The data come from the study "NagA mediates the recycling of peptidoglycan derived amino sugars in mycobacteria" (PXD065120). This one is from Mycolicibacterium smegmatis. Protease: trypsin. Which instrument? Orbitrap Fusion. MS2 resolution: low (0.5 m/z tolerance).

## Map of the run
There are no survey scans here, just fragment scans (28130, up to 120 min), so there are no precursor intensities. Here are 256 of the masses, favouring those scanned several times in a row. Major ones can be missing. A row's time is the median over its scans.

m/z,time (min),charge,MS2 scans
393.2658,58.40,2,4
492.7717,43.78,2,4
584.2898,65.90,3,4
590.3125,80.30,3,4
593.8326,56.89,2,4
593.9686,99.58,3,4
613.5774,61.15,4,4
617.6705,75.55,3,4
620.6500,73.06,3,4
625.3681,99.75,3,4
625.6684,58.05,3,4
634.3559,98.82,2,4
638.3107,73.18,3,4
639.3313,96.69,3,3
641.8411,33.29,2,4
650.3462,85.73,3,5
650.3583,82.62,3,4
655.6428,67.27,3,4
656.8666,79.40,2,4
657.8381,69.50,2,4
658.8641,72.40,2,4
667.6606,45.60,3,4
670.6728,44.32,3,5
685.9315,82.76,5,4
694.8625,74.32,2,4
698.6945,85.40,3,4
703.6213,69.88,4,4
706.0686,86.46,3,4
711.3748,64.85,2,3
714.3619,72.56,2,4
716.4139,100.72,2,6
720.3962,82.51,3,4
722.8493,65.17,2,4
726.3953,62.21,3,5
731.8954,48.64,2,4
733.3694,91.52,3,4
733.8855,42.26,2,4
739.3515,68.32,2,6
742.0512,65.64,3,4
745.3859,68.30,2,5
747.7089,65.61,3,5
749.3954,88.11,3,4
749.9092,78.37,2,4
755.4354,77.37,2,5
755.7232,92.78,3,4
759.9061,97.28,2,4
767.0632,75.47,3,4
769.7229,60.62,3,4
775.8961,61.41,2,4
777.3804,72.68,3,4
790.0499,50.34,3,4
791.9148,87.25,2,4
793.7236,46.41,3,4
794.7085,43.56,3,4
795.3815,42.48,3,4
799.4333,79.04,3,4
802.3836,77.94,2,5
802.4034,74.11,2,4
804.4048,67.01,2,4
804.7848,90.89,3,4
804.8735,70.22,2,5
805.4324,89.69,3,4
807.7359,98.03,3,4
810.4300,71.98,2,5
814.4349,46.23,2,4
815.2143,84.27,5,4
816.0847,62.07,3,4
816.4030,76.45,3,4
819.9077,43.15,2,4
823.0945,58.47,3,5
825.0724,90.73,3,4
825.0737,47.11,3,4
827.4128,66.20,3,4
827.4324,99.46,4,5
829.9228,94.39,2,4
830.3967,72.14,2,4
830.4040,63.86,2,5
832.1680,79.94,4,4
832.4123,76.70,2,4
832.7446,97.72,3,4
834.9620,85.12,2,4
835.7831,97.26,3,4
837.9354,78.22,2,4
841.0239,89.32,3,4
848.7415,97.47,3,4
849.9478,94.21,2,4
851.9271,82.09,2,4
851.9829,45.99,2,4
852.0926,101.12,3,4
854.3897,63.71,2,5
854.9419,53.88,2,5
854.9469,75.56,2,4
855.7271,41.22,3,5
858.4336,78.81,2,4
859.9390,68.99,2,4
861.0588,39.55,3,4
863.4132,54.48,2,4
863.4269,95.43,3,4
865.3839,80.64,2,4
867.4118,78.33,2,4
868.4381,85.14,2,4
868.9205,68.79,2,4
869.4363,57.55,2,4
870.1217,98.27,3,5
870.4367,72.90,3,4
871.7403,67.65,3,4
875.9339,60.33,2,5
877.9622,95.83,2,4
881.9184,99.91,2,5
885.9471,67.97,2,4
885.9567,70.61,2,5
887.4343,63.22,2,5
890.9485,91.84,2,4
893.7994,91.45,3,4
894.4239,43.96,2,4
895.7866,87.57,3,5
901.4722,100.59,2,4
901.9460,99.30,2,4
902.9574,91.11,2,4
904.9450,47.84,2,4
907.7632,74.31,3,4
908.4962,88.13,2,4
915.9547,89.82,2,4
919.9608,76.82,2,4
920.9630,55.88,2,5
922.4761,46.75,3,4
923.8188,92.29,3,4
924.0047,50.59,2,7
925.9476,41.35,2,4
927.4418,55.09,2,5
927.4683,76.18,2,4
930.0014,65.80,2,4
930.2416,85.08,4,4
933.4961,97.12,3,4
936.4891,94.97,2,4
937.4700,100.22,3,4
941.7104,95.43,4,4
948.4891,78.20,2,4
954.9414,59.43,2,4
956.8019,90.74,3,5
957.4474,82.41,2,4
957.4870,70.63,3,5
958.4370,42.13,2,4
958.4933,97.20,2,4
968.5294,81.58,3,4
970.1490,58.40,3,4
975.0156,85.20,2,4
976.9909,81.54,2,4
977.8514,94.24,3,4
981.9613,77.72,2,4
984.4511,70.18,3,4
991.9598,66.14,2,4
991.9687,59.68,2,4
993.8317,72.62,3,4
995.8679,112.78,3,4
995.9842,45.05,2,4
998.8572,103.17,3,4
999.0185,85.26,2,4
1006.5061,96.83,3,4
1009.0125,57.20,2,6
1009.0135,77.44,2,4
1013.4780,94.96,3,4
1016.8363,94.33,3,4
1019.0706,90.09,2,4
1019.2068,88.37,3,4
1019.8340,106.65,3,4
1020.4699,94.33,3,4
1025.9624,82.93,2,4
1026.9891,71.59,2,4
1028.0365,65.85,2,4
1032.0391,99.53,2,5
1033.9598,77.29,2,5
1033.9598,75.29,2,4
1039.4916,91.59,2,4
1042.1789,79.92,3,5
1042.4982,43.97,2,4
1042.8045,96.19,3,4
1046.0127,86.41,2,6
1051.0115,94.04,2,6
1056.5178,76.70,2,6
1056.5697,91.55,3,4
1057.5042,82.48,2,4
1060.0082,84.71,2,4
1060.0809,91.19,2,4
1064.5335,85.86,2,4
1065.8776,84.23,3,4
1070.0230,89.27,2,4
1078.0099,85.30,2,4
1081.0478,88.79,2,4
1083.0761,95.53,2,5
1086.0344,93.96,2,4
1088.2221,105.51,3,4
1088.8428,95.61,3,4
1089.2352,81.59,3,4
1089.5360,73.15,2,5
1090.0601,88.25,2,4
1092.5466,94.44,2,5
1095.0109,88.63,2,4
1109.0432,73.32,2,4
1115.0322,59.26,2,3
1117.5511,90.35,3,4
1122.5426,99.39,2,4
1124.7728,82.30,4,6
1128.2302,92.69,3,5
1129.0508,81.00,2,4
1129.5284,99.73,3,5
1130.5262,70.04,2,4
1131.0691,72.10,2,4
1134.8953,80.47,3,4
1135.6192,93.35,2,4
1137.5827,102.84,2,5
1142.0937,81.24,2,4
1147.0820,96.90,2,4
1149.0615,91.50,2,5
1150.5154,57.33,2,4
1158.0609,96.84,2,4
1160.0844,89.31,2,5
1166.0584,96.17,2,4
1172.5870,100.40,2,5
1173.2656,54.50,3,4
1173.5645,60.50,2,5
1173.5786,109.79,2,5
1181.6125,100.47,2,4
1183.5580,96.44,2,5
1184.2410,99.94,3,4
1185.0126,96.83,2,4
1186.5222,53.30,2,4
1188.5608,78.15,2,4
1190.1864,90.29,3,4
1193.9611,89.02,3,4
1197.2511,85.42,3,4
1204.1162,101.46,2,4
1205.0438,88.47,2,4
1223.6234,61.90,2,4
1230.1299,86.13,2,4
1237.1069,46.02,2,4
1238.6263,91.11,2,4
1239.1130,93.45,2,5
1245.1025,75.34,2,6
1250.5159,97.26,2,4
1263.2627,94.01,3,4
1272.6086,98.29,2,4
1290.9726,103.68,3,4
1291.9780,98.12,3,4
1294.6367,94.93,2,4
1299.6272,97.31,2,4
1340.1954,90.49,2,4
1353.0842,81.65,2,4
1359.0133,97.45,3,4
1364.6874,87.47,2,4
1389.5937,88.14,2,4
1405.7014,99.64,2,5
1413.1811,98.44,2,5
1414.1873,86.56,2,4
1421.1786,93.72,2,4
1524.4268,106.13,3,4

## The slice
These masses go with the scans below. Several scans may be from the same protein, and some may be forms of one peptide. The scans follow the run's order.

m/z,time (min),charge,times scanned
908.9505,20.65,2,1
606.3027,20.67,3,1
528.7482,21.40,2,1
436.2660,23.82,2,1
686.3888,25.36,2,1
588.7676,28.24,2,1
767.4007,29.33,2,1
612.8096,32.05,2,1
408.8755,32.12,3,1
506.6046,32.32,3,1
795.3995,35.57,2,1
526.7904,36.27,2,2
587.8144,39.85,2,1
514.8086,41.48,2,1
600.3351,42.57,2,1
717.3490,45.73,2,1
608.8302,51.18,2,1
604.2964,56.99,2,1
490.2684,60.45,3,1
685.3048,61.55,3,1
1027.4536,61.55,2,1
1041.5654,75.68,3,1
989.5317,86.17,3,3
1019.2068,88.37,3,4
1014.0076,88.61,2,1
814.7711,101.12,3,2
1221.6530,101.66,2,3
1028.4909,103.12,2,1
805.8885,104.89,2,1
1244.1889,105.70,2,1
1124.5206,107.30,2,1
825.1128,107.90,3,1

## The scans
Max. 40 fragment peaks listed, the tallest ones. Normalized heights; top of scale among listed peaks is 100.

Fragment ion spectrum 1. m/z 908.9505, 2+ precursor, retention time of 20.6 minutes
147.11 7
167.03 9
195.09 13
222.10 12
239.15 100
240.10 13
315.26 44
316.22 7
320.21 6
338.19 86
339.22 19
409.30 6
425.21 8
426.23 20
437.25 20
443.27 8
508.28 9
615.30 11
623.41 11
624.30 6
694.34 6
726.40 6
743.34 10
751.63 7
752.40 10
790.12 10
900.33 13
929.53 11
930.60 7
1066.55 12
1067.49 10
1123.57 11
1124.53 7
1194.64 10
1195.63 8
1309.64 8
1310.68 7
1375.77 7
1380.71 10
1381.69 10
Rank 1: THVVADAGHSVQGDQPAK
Confidence in the match: 0.99
Also possible: n/a
Marked peaks: y1 (147.11), b2-NH3 (222.10), b2 (239.15), y3 (315.26), b3-H2O (320.21), b3 (338.19), a4 (409.30), y4-H2O (425.21), y4-NH3 (426.23), b4 (437.25), y4 (443.27), b5 (508.28), y6 (615.30), b6 (623.41), b6 isotope (624.30), b7 (694.34), y7-NH3 (726.40), y7 (743.34), y16 2+ (790.12), y9 (929.53), y9 isotope (930.60), y10 (1066.55), y10 isotope (1067.49), y11 (1123.57), y11 isotope (1124.53), y12 (1194.64), y12 isotope (1195.63), y13 (1309.64), y13 isotope (1310.68), y14 (1380.71), y14 isotope (1381.69)

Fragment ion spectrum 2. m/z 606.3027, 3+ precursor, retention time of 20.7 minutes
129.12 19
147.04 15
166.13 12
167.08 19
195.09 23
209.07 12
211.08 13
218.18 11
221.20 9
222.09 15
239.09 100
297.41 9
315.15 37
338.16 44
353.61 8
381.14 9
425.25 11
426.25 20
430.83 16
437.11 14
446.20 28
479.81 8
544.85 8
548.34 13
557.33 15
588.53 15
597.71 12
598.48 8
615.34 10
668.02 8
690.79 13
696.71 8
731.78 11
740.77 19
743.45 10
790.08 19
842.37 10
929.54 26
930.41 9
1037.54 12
Same neutral mass as scan 1, in a different charge state and at about the same time. Recurring here: that scan's b2, b3, y1, y3, y6, y9 and y16 2+.
Rank 1: THVVADAGHSVQGDQPAK
Confidence in the match: 0.99
Also possible: n/a
Marked peaks: y1-H2O (129.12), y1 (147.04), a2 (211.08), y2 (218.18), y4 2+ or b2-NH3 (222.09), b2 (239.09), y3 (315.15), b3 (338.16), y4-H2O (425.25), y4-NH3 (426.25), b4 or y13 3+ (437.11), y12 2+ (597.71), y6 (615.34), y14 2+ (690.79), y15 2+ (740.77), y7 or b15-NH3 2+ (743.45), y16 2+ (790.08), y8 (842.37), y9 (929.54), y9 isotope (930.41)

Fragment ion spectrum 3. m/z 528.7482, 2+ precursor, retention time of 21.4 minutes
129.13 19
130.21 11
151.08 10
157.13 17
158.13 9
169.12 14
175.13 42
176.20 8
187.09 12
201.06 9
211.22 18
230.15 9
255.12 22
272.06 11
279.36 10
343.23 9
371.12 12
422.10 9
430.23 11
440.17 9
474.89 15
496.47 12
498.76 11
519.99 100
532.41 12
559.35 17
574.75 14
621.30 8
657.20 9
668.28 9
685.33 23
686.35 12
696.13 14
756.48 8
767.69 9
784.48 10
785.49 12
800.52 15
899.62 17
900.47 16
Rank 1: MNDHELAAR
Confidence in the match: 0.99
Also possible: n/a
Marked peaks: y1-H2O (157.13), y1 (175.13), b3-H2O (343.23), y4 (430.23), parent-H2O 2+ (519.99), y5 (559.35)

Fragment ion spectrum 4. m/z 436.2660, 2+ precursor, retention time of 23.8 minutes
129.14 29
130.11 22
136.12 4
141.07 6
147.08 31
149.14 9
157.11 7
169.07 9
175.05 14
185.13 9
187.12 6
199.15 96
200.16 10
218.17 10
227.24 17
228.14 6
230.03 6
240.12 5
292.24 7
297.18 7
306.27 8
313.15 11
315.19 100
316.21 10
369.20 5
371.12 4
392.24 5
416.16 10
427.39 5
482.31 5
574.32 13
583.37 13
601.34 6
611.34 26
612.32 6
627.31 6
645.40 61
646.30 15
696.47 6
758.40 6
Rank 1: LIAGTTPAK
Confidence in the match: 0.99
Also possible: n/a
Marked peaks: y1-H2O (129.14), y1 (147.08), a2 (199.15), y2 (218.17), b2 (227.24), y3-H2O (297.18), y3 (315.19), y4 (416.16), parent-H2O 2+ (427.39), y6 (574.32), y7-H2O (627.31), y7 (645.40), y7 isotope (646.30), y8 (758.40)

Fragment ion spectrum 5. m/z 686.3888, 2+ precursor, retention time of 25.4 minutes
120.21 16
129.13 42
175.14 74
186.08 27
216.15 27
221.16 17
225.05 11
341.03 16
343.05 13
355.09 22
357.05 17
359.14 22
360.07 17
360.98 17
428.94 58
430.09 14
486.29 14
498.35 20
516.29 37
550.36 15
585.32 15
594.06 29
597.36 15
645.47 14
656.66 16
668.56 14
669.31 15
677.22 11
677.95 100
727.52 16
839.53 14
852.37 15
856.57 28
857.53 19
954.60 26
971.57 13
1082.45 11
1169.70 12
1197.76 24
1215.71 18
Rank 1: GQSKDELVALRR
Confidence in the match: 0.99
Also possible: n/a
Marked peaks: y1 (175.14), b2 (186.08), y7 2+ (428.94), y8 2+ (486.29), y4-NH3 or b5-H2O (498.35), b5 (516.29), y9 2+ (550.36), y10 2+ (594.06), y5-NH3 (597.36), parent-H2O 2+ (677.22), y6 (727.52), y7-NH3 or b8-H2O (839.53), y7 (856.57), y8-NH3 (954.60), y8 (971.57), y10-NH3 or a11 (1169.70), b11 (1197.76)

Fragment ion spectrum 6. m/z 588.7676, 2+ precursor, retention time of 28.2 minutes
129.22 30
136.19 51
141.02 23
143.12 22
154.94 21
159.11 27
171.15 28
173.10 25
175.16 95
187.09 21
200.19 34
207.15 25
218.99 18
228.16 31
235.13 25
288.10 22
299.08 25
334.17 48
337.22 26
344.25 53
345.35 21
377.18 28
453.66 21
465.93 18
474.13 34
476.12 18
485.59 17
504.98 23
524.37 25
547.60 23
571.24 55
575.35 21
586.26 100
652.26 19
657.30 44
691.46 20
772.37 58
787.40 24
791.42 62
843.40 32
Rank 1: ADFADAPAQDR
Confidence in the match: 0.99
Also possible: n/a
Marked peaks: a2 (159.11), y1 (175.16), b2 (187.09), b3 (334.17), a4 (377.18), y5 (586.26), y6 (657.30), y7 (772.37), y8 (843.40)

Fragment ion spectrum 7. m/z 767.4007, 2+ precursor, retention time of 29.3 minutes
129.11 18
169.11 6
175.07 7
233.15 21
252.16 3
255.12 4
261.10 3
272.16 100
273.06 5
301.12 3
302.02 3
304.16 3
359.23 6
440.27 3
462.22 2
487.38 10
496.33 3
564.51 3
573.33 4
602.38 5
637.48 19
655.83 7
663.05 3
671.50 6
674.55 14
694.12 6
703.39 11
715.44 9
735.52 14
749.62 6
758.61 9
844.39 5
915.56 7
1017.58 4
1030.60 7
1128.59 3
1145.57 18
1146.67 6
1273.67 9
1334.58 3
Rank 1: M(ox)IKDDAEIDALRK
Confidence in the match: 0.99
Also possible: n/a
Marked peaks: y1-H2O (129.11), a2 (233.15), b2 (261.10), y4 (487.38), y10 2+ (573.33), y5 (602.38), y11 2+ (637.48), y12 2+ (694.12), y6 (715.44), parent-H2O 2+ (758.61), y7 (844.39), y8 (915.56), y9 (1030.60), y10-NH3 (1128.59), y10 (1145.57), y10 isotope (1146.67), y11 (1273.67)

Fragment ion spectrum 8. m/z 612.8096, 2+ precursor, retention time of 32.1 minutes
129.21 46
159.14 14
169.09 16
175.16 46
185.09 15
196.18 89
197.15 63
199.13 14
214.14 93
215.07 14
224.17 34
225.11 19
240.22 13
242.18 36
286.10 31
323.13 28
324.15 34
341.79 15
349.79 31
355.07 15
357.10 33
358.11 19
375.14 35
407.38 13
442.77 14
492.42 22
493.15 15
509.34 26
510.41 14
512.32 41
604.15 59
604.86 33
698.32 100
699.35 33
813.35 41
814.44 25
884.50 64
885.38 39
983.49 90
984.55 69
Rank 1: QIVADWHAER
Confidence in the match: 0.99
Also possible: n/a
Marked peaks: imm. W (159.14), y1 (175.16), a2 (214.14), b2-H2O (224.17), b2 (242.18), b3-H2O (323.13), b3-NH3 (324.15), y5 2+ (349.79), y3 (375.14), y6 2+ (407.38), y7 2+ (442.77), y8 2+ (492.42), b5-H2O (509.34), y4 (512.32), parent-H2O 2+ (604.15), y5 (698.32), y5 isotope (699.35), y6 (813.35), y6 isotope (814.44), y7 (884.50), y7 isotope (885.38), y8 (983.49), y8 isotope (984.55)

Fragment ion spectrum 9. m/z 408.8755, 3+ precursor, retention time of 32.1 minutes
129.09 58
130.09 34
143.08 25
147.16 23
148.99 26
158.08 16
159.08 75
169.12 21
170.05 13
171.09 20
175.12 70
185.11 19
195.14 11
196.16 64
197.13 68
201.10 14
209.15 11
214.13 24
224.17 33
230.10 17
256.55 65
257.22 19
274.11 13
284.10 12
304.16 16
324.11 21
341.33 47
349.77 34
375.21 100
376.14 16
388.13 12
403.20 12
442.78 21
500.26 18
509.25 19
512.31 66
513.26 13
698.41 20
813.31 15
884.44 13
The same neutral mass as scan 8, in a different charge state and at about the same time. Shared peaks include scan 8's y1, y3, y4, y5, y5 2+, y6, y7 and y7 2+.
Rank 1: QIVADWHAER
Confidence in the match: 0.99
Also possible: n/a
Marked peaks: imm. W (159.08), y1 (175.12), a2 (214.13), b2-H2O (224.17), y2 (304.16), b3 (341.33), y5 2+ (349.77), y3 (375.21), y3 isotope (376.14), parent-H2O 3+ (403.20), y7 2+ (442.78), y4 (512.31), y4 isotope (513.26), y5 (698.41), y6 (813.31), y7 (884.44)

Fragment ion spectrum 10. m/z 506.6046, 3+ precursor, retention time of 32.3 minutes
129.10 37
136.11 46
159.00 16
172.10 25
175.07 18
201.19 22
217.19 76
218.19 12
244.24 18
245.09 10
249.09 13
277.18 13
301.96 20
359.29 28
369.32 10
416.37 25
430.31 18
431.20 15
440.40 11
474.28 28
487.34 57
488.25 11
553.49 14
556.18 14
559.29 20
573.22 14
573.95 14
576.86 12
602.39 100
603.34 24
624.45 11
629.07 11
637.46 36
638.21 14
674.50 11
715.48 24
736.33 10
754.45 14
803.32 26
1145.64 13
Compared with scan 7, this peptide measures about 15.99 Da lighter. Shared peaks include scan 7's y4, y5, y6, y10, y10 2+ and y11 2+.
Rank 1: MIKDDAEIDALRK
Confidence in the match: 0.99
Also possible: n/a
Marked peaks: y1-H2O (129.10), a2 (217.19), y4 2+ (244.24), y3 (416.37), y4 (487.34), y10 2+ (573.22), y5 (602.39), y11 2+ (637.46), y6 (715.48), b7 (803.32), y10 (1145.64)

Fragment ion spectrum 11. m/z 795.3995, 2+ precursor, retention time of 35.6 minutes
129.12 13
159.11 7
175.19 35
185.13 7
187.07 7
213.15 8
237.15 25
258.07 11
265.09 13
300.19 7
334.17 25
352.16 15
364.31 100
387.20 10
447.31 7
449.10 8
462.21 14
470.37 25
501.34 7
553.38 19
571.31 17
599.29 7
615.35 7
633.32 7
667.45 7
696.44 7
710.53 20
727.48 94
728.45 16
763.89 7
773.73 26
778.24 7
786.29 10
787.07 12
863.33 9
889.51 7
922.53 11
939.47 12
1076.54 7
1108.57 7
Rank 1: TYSIGEPDPEVARR
Confidence in the match: 0.90
Also possible: n/a
Marked peaks: y1 (175.19), a2 (237.15), b2 (265.09), b3-H2O (334.17), b3 (352.16), b4-H2O (447.31), y8 2+ (470.37), y4 (501.34), b6-H2O (633.32), y6 (727.48), y6 isotope (728.45), parent-H2O 2+ (786.29), b8 (863.33), y8-NH3 (922.53), y8 (939.47), y10-NH3 (1108.57)

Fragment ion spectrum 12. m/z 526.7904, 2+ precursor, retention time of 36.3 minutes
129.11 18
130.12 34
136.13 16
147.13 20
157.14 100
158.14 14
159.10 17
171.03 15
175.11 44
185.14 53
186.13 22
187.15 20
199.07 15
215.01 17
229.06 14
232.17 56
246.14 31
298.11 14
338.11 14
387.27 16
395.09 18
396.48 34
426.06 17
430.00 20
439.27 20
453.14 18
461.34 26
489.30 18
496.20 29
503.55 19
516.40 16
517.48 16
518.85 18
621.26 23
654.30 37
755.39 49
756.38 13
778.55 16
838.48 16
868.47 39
Rank 1: AILTSAYASR
Confidence in the match: 0.99
Also possible: n/a
Marked peaks: imm. Y (136.13), a2 or y1-H2O (157.14), y1 (175.11), b2 (185.14), b3 (298.11), y4 (496.20), y6 (654.30), y7 (755.39), y7 isotope (756.38), y8 (868.47)

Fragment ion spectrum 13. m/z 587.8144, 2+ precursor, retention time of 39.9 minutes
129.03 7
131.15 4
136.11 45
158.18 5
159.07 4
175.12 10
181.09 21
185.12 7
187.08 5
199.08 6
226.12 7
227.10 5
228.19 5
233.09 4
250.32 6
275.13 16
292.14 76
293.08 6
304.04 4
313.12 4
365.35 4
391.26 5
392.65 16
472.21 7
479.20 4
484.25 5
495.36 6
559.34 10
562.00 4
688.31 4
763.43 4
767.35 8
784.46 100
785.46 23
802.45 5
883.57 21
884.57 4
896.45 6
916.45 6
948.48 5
Rank 1: YQVPQSPSLR
Confidence in the match: 0.99
Also possible: n/a
Marked peaks: y1-NH3 (158.18), y1 (175.12), b2-NH3 (275.13), b2 (292.14), b3 (391.26), y7 2+ (392.65), y4 (472.21), y5 (559.34), y7-NH3 (767.35), y7 (784.46), y7 isotope (785.46), y8 (883.57), y8 isotope (884.57)

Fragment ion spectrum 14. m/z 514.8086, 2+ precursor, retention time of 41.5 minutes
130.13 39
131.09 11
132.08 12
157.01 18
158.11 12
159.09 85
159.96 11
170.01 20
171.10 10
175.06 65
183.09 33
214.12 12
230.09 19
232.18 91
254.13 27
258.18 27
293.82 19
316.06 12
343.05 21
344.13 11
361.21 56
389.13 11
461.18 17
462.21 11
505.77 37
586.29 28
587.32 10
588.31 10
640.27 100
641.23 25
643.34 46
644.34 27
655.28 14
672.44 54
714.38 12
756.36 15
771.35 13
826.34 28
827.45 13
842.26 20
Rank 1: SAVVPLTSVR
Confidence in the match: 0.99
Also possible: n/a
Marked peaks: b2 (159.09), y1 (175.06), a3 (230.09), b3 (258.18), y3 (361.21), parent-H2O 2+ (505.77), y6 (672.44), y7 (771.35)

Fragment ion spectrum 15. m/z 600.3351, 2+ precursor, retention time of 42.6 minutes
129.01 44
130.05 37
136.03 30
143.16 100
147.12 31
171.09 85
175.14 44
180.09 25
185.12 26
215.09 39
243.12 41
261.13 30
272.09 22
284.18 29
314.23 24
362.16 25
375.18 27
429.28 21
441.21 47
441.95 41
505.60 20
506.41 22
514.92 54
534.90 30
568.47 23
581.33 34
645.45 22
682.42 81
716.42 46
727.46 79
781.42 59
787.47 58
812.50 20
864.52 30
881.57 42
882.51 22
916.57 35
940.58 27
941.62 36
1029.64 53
Rank 1: AVLEAANAIEAK
Confidence in the match: 0.99
Also possible: n/a
Marked peaks: a2 (143.16), y1 (147.12), b2 (171.09), b3 (284.18), y6-H2O 2+ (314.23), y10-H2O 2+ (506.41), y6 (645.45), y7 (716.42), y8 (787.47), y9 (916.57), y10 (1029.64)

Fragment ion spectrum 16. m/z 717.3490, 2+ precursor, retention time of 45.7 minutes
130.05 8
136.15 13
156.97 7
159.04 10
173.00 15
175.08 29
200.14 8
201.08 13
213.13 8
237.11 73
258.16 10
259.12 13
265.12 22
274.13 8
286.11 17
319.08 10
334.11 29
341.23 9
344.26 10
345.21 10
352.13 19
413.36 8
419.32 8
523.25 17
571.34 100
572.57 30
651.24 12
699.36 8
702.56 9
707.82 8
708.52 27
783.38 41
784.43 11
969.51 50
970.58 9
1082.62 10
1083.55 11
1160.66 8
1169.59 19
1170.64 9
Against scan 11, this peptide measures about 156.10 Da lighter. Shared peaks include scan 11's b2, b3 and y1. Shifted by that mass: that scan's y4 to 345.21 (y3 here), y6 to 571.34 (y5 here), y8 to 783.38 (y7 here).
Rank 1: TYSIGEPDPEVAR
Confidence in the match: 0.99
Also possible: n/a
Marked peaks: imm. Y (136.15), y1-H2O (156.97), y1 (175.08), a2 (237.11), b2 (265.12), b3-H2O (334.11), y3 (345.21), b3 (352.13), y5 (571.34), b6 (651.24), parent-H2O 2+ (708.52), y7 (783.38), y7 isotope (784.43), y9 (969.51), y9 isotope (970.58), y10 (1082.62), a11 (1160.66), y11 (1169.59), y11 isotope (1170.64)

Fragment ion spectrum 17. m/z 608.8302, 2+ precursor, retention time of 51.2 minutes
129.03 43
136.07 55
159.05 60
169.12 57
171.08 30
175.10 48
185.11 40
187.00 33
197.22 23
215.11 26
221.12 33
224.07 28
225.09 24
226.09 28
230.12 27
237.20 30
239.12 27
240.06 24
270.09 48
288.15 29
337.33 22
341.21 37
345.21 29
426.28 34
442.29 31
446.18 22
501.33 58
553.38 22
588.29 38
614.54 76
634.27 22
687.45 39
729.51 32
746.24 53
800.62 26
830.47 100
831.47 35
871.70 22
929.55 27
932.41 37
Rank 1: ESAVTDLGVAVR
Confidence in the match: 0.99
Also possible: n/a
Marked peaks: y1 (175.10), b3-H2O (270.09), b3 (288.15), y3 (345.21), y4-H2O (426.28), y5 (501.33), y6 (614.54), y7 (729.51), y8 (830.47), y8 isotope (831.47), y9 (929.55)

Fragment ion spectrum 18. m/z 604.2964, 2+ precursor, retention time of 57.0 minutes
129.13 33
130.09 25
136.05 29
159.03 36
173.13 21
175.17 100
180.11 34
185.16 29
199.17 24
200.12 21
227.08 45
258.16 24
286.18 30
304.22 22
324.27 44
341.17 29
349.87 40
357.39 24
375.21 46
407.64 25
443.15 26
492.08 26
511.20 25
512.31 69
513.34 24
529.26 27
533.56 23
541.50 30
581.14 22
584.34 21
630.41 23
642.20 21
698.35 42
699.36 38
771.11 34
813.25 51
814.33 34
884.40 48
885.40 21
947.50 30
Against scan 8, this peptide measures about 17.03 Da lighter. The peaks in common include scan 8's y1, y3, y4, y5, y5 2+, y6 and y7.
Rank 1: (pyro)-QIVADWHAER
Confidence in the match: 0.99
Also possible: n/a
Marked peaks: imm. W (159.03), y1 (175.17), y2-H2O (286.18), y2 (304.22), b3 (324.27), y5 2+ (349.87), y3 (375.21), y4 (512.31), y4 isotope (513.34), y5 (698.35), y6 (813.25), y6 isotope (814.33), y7 (884.40), y7 isotope (885.40)

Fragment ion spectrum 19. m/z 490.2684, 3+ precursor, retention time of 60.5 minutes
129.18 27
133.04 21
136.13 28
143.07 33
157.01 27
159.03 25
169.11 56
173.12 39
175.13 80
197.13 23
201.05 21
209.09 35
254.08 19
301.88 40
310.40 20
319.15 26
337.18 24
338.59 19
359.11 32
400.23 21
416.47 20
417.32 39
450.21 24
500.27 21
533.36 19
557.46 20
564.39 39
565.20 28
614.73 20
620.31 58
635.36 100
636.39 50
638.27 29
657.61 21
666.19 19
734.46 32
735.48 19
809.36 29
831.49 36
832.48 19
Rank 1: HAQLTSPVAFLER
Confidence in the match: 0.99
Also possible: n/a
Marked peaks: b3 2+ (169.11), y1 (175.13), b2 (209.09), b3-H2O (319.15), b3 (337.18), y3-NH3 (400.23), y7 2+ (416.47), y3 (417.32), b4 (450.21), b5-H2O (533.36), y4 (564.39), b6-H2O (620.31), y5 (635.36), y5 isotope (636.39), b6 (638.27), y12-H2O 2+ (657.61), y6 (734.46), y7 (831.49), y7 isotope (832.48)

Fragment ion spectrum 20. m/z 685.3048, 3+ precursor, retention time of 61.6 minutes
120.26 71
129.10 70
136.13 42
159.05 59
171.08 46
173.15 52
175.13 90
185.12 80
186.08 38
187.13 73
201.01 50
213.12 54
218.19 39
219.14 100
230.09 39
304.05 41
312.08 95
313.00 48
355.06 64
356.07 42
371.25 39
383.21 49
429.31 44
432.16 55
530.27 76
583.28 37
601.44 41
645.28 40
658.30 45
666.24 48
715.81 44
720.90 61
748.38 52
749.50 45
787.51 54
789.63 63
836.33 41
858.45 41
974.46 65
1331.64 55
Rank 1: GANSFFVNDEDAEQFAHR
Confidence in the match: 0.99
Also possible: n/a
Marked peaks: imm. F (120.26), b2 (129.10), y1 (175.13), y2 (312.08), y3 (383.21), y4 (530.27), y5 (658.30), y11 2+ (666.24), y12 2+ (715.81), y6 (787.51), y13 2+ (789.63), b15 2+ (836.33), y7 (858.45), y11 (1331.64)

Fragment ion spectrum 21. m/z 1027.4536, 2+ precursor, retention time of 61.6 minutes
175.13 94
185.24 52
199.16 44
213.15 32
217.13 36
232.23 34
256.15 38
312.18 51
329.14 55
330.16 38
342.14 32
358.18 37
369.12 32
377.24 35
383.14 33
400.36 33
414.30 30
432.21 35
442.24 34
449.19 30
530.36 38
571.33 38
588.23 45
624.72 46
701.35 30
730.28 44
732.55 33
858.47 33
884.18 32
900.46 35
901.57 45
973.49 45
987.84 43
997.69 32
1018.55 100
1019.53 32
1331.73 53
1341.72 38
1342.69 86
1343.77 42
The same neutral mass as scan 20, in a different charge state and at about the same time. Recurring here: that scan's y1, y2, y3, y4, y7 and y11.
Rank 1: GANSFFVNDEDAEQFAHR
Confidence in the match: 0.99
Also possible: n/a
Marked peaks: y1 (175.13), y2 (312.18), y3 (383.14), y4 (530.36), y7 (858.47), y8 (973.49), parent-H2O 2+ (1018.55), y11 (1331.73)

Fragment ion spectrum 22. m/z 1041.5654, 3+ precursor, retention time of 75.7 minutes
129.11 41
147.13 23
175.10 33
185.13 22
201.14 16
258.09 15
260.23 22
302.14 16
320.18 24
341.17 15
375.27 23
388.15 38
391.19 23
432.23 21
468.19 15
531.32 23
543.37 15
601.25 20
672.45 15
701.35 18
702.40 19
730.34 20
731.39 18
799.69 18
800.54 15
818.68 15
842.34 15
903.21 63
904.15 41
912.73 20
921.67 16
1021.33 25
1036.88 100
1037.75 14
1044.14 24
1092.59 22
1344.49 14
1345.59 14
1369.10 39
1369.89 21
Rank 1: RYALLQQAQQAAVAAVRPGVTAEQVDAAAR
Confidence in the match: 0.90
Also possible: n/a
Marked peaks: a1 (129.11), y1 (175.10), b2-H2O (302.14), b2 (320.18), y4 (388.15), b3 (391.19), y7 (730.34), y8-NH3 or b16 2+ (842.34), b26 3+ (912.73)

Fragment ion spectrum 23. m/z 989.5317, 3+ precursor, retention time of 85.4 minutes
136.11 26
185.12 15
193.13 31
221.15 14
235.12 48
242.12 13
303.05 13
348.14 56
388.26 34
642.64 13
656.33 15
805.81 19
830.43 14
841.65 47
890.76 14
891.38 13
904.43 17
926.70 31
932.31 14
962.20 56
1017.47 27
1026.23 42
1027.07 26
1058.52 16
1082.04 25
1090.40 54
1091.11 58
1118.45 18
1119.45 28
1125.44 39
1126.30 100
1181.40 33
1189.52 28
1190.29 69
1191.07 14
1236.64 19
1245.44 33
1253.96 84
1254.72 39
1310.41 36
Rank 1: YALLQQAQQAAVAAVRPGVTAEQVDAAAR
Confidence in the match: 0.99
Also possible: n/a
Marked peaks: imm. Y (136.11), b2 (235.12), b3 (348.14), y4 (388.26), y16 2+ (805.81), y17 2+ (841.65), b17 2+ (890.76), y18 2+ (891.38), y19 2+ (926.70), y20 2+ (962.20), y21-H2O 2+ or y21-NH3 2+ (1017.47), y21 2+ (1026.23), y22 2+ (1090.40), b22 2+ (1119.45), y23 2+ (1125.44), y24 2+ (1189.52), y25 2+ (1253.96), y26 2+ (1310.41)

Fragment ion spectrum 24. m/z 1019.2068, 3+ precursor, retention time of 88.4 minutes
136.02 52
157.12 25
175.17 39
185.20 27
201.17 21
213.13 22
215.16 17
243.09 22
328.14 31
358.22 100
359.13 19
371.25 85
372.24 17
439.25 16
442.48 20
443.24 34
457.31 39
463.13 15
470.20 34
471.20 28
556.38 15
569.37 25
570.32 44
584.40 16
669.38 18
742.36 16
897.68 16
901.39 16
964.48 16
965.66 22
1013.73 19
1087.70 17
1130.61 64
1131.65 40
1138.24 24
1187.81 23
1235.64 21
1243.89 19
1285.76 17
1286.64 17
Rank 1: IEDIVIVTEDGAQSVNNQPHDLVVVPVR
Confidence in the match: 0.90
Also possible: n/a
Marked peaks: y1-H2O (157.12), y1 (175.17), a2 (215.16), b2 (243.09), b3 (358.22), b3 isotope (359.13), y3 (371.25), y3 isotope (372.24), b8 2+ (442.48), a4 (443.24), y4 (470.20), y5 (569.37), b5 (570.32), y16 2+ (901.39), y10 (1130.61), y10 isotope (1131.65), b21 2+ (1138.24), y23 2+ (1243.89)

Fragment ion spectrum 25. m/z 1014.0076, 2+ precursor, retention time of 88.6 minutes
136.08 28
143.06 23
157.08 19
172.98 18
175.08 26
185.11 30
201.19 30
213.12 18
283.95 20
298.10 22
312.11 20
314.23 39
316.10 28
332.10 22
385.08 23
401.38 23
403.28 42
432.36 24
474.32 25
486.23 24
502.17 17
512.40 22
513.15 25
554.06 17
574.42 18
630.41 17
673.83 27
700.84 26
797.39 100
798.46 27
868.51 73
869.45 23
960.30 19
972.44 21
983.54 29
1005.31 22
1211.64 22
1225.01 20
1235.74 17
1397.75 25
Rank 1: AGAPSFVADDLDAPPVLSER
Confidence in the match: 0.90
Also possible: n/a
Marked peaks: y1-H2O (157.08), y1 (175.08), y4-H2O (486.23), b6-H2O (513.15), b7 (630.41), y7 (797.39), y8 (868.51), y8 isotope (869.45), y9 (983.54), parent-H2O 2+ (1005.31), y11 (1211.64), y13 (1397.75)

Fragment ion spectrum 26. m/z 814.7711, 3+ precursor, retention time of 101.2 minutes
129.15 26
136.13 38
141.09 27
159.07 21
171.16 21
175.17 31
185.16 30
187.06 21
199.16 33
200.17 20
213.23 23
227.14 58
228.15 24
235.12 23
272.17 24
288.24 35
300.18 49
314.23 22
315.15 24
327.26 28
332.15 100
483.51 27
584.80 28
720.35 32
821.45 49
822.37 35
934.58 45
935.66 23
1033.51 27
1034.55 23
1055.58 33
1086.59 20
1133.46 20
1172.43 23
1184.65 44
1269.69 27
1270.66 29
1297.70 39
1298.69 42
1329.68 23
Rank 1: LQTAAQAAGDAGLAGLVITPGYDLR
Confidence in the match: 0.90
Also possible: n/a
Marked peaks: imm. Y (136.13), y1 (175.17), y2 (288.24), a3 (315.15), b13 2+ (584.80), y6 (720.35), y7 (821.45), y8 (934.58), y8 isotope (935.66), y9 (1033.51), b12 (1055.58)

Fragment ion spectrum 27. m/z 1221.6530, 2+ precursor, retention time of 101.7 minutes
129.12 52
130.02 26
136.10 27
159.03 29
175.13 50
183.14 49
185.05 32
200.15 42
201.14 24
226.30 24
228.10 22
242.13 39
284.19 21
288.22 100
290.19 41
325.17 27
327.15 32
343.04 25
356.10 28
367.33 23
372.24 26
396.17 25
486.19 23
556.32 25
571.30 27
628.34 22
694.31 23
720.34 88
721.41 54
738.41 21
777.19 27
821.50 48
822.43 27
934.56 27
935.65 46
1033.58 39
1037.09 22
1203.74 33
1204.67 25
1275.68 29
The same neutral mass as scan 26, in a different charge state. The peaks in common include scan 26's y1, y2, y6, y7, y8 and y9.
Rank 1: LQTAAQAAGDAGLAGLVITPGYDLR
Confidence in the match: 0.90
Also possible: n/a
Marked peaks: imm. Y (136.10), y1 (175.13), b2 (242.13), y2 (288.22), b3-H2O (325.17), b4-H2O (396.17), y13 2+ (694.31), y6 (720.34), y6 isotope (721.41), b8-NH3 (738.41), y7 (821.50), y7 isotope (822.43), y8 (934.56), y9 (1033.58), y11 (1203.74), y11 isotope (1204.67)

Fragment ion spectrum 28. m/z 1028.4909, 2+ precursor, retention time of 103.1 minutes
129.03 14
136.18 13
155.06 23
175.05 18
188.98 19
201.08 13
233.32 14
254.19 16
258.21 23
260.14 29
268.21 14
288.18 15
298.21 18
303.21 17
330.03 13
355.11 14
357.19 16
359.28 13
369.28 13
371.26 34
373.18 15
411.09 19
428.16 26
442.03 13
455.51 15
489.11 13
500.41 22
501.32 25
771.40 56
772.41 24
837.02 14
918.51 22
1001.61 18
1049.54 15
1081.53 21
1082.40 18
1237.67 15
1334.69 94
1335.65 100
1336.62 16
Rank 1: GMAFSVEPGVYFPGQWGAR
Confidence in the match: 0.99
Also possible: n/a
Marked peaks: imm. Y (136.18), y1 (175.05), b2 (188.98), b3 (260.14), y3 (303.21), y7 (771.40), y7 isotope (772.41), y8 (918.51), y9 (1081.53), y9 isotope (1082.40), y11 (1237.67), y12 (1334.69)

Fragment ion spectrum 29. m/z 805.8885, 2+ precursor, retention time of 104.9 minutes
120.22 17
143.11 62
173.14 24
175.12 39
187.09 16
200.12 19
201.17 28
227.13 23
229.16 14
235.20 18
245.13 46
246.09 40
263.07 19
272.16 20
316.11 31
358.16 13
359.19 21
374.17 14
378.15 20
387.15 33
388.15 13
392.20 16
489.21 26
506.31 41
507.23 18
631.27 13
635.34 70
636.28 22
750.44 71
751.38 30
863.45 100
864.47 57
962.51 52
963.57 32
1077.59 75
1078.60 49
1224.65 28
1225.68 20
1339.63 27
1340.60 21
Rank 1: AAEDFDVIDEFIAR
Confidence in the match: 0.99
Also possible: n/a
Marked peaks: imm. F (120.22), b2 (143.11), y1 (175.12), y2-NH3 (229.16), b3 (272.16), y3 (359.19), b4 (387.15), y4-NH3 (489.21), y4 (506.31), y4 isotope (507.23), b6-H2O (631.27), y5 (635.34), y5 isotope (636.28), y6 (750.44), y6 isotope (751.38), y7 (863.45), y7 isotope (864.47), y8 (962.51), y8 isotope (963.57), y9 (1077.59), y9 isotope (1078.60), y10 (1224.65), y10 isotope (1225.68), y11 (1339.63), y11 isotope (1340.60)

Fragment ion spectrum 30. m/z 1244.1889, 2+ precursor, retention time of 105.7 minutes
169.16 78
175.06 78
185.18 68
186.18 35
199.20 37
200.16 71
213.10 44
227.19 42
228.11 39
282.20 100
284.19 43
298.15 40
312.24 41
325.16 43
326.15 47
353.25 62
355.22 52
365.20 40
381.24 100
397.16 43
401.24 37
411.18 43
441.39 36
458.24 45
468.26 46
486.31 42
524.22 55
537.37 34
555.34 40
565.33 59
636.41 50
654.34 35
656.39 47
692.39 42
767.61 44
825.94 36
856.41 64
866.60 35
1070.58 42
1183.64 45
Rank 1: IAATEPALVPELVLVDVTPSAPER
Confidence in the match: 0.90
Also possible: n/a
Marked peaks: y1 (175.06), b2 (185.18), y3 (401.24), b5-H2O (468.26), b5 (486.31), b6-H2O (565.33), b7-H2O (636.41), b7 (654.34), y6 (656.39), b8 (767.61), y8 (856.41), b9 (866.60), y10 (1070.58), y11 (1183.64)

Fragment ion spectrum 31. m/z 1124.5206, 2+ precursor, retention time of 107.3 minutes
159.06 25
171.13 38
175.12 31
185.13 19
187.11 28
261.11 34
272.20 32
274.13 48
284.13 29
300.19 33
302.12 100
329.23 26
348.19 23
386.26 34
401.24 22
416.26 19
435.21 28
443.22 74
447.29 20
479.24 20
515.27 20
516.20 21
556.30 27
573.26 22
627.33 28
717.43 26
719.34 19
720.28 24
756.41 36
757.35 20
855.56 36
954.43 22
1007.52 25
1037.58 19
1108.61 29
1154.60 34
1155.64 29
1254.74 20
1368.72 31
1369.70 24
Rank 1: DWVDGENPYAM(ox)VVEALGGPGR
Confidence in the match: 0.99
Also possible: n/a
Marked peaks: imm. W (159.06), y1 (175.12), a2 (274.13), b2-H2O (284.13), b2 (302.12), y3 (329.23), y4 (386.26), b3 (401.24), y5 (443.22), b4 (516.20), y6 (556.30), b5 (573.26), y7 (627.33), y8 (756.41), y8 isotope (757.35), y9 (855.56), y10 (954.43)

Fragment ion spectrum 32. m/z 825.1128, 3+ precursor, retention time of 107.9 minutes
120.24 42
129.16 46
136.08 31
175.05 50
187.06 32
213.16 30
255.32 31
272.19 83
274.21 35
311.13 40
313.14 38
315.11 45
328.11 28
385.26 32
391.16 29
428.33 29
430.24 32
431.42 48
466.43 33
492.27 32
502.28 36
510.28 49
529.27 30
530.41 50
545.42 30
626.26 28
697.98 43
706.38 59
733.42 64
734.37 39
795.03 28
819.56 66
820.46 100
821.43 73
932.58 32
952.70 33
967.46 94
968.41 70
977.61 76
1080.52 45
Rank 1: SAHTLPVLLAGADFIFSGFGSIPR
Confidence in the match: 0.99
Also possible: n/a
Marked peaks: imm. F (120.24), y1 (175.05), y2 (272.19), y3 (385.26), b5-H2O (492.27), b10 2+ (502.28), b5 (510.28), y5 (529.27), b7 (706.38), y7 (733.42), y7 isotope (734.37), y8 (820.46), b9 (932.58), y9 (967.46), y9 isotope (968.41), y10 (1080.52)

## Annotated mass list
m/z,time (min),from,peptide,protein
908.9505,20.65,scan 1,THVVADAGHSVQGDQPAK,Hydrolase (A0R7G7)
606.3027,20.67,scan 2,THVVADAGHSVQGDQPAK,Hydrolase (A0R7G7)
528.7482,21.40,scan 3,MNDHELAAR,"3'(2'),5-bisphosphonucleoside 3'(2')-phosphohydrolase (A0R240)"
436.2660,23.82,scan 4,LIAGTTPAK,Glycerol dehydratase large subunit (A0R5V1)
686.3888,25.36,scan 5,GQSKDELVALRR,cobF
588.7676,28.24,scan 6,ADFADAPAQDR,"3'(2'),5-bisphosphonucleoside 3'(2')-phosphohydrolase (A0R240)"
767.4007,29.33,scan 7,M(ox)IKDDAEIDALRK,pepE
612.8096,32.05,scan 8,QIVADWHAER,cobF
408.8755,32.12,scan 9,QIVADWHAER,cobF
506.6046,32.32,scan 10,MIKDDAEIDALRK,pepE
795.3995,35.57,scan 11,TYSIGEPDPEVARR,pepE
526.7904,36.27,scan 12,AILTSAYASR,Glycerol dehydratase large subunit (A0R5V1)
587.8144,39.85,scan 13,YQVPQSPSLR,fadD28
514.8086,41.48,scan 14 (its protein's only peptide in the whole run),SAVVPLTSVR,Rhamnose catabolism operon transcriptional regulator (A0QQ15) (rests on one peptide)
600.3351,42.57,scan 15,AVLEAANAIEAK,Glycerol dehydratase large subunit (A0R5V1)
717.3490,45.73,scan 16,TYSIGEPDPEVAR,pepE
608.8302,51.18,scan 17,ESAVTDLGVAVR,pepE
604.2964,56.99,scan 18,(pyro)-QIVADWHAER,cobF
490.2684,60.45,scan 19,HAQLTSPVAFLER,fadD28
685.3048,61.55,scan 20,GANSFFVNDEDAEQFAHR,Hydrolase (A0R7G7)
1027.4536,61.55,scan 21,GANSFFVNDEDAEQFAHR,Hydrolase (A0R7G7)
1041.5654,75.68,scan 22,RYALLQQAQQAAVAAVRPGVTAEQVDAAAR,pepE
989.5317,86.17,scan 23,YALLQQAQQAAVAAVRPGVTAEQVDAAAR,pepE
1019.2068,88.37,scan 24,IEDIVIVTEDGAQSVNNQPHDLVVVPVR,pepE
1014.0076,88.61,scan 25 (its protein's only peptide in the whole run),AGAPSFVADDLDAPPVLSER,(2Fe-2S)-binding protein (I7G3S0) (rests on one peptide)
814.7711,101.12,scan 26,LQTAAQAAGDAGLAGLVITPGYDLR,pepE
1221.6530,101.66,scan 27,LQTAAQAAGDAGLAGLVITPGYDLR,pepE
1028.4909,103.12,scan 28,GMAFSVEPGVYFPGQWGAR,pepE
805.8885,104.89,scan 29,AAEDFDVIDEFIAR,Glycerol dehydratase large subunit (A0R5V1)
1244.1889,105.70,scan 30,IAATEPALVPELVLVDVTPSAPER,Hydrolase (A0R7G7)
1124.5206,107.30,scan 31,DWVDGENPYAM(ox)VVEALGGPGR,pepE
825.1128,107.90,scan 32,SAHTLPVLLAGADFIFSGFGSIPR,Glycerol dehydratase large subunit (A0R5V1)

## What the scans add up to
- Scans 1, 2, 20, 21 and 30: 3 peptides of Hydrolase (MSMEG_6906, A0R7G7). These scans cover residues 136-159, 250-267 and 274-291 of its 304 residues.
- Scans 3 and 6: 2 peptides of 3'(2'),5-bisphosphonucleoside 3'(2')-phosphohydrolase (MSMEG_4977, A0R240). These scans cover residues 1-9 and 23-33 of its 243 residues.
- Scans 4, 12, 15, 29 and 32: 5 peptides of Glycerol dehydratase large subunit (MSMEG_6321, A0R5V1). These scans cover residues 68-81, 117-125, 256-265, 359-382 and 468-479 of its 757 residues.
- Scans 5, 8, 9 and 18: 2 peptides of Precorrin-6A synthase (Deacetylating) (cobF, A0R3P7). These scans cover residues 37-48 and 78-87 of its 246 residues.
- Scans 7, 10, 11, 16, 17, 22, 23, 24, 26, 27, 28 and 31: 10 peptides of Dipeptidase pepE (pepE, I7GCC9). These scans cover residues 15-39, 77-109, 145-157, 246-288 and 329-375 of its 375 residues.
- Scans 13 and 19: 2 peptides of Acyl-CoA synthase (fadD28, Q2M5K3). These scans cover residues 229-241 and 367-376 of its 569 residues.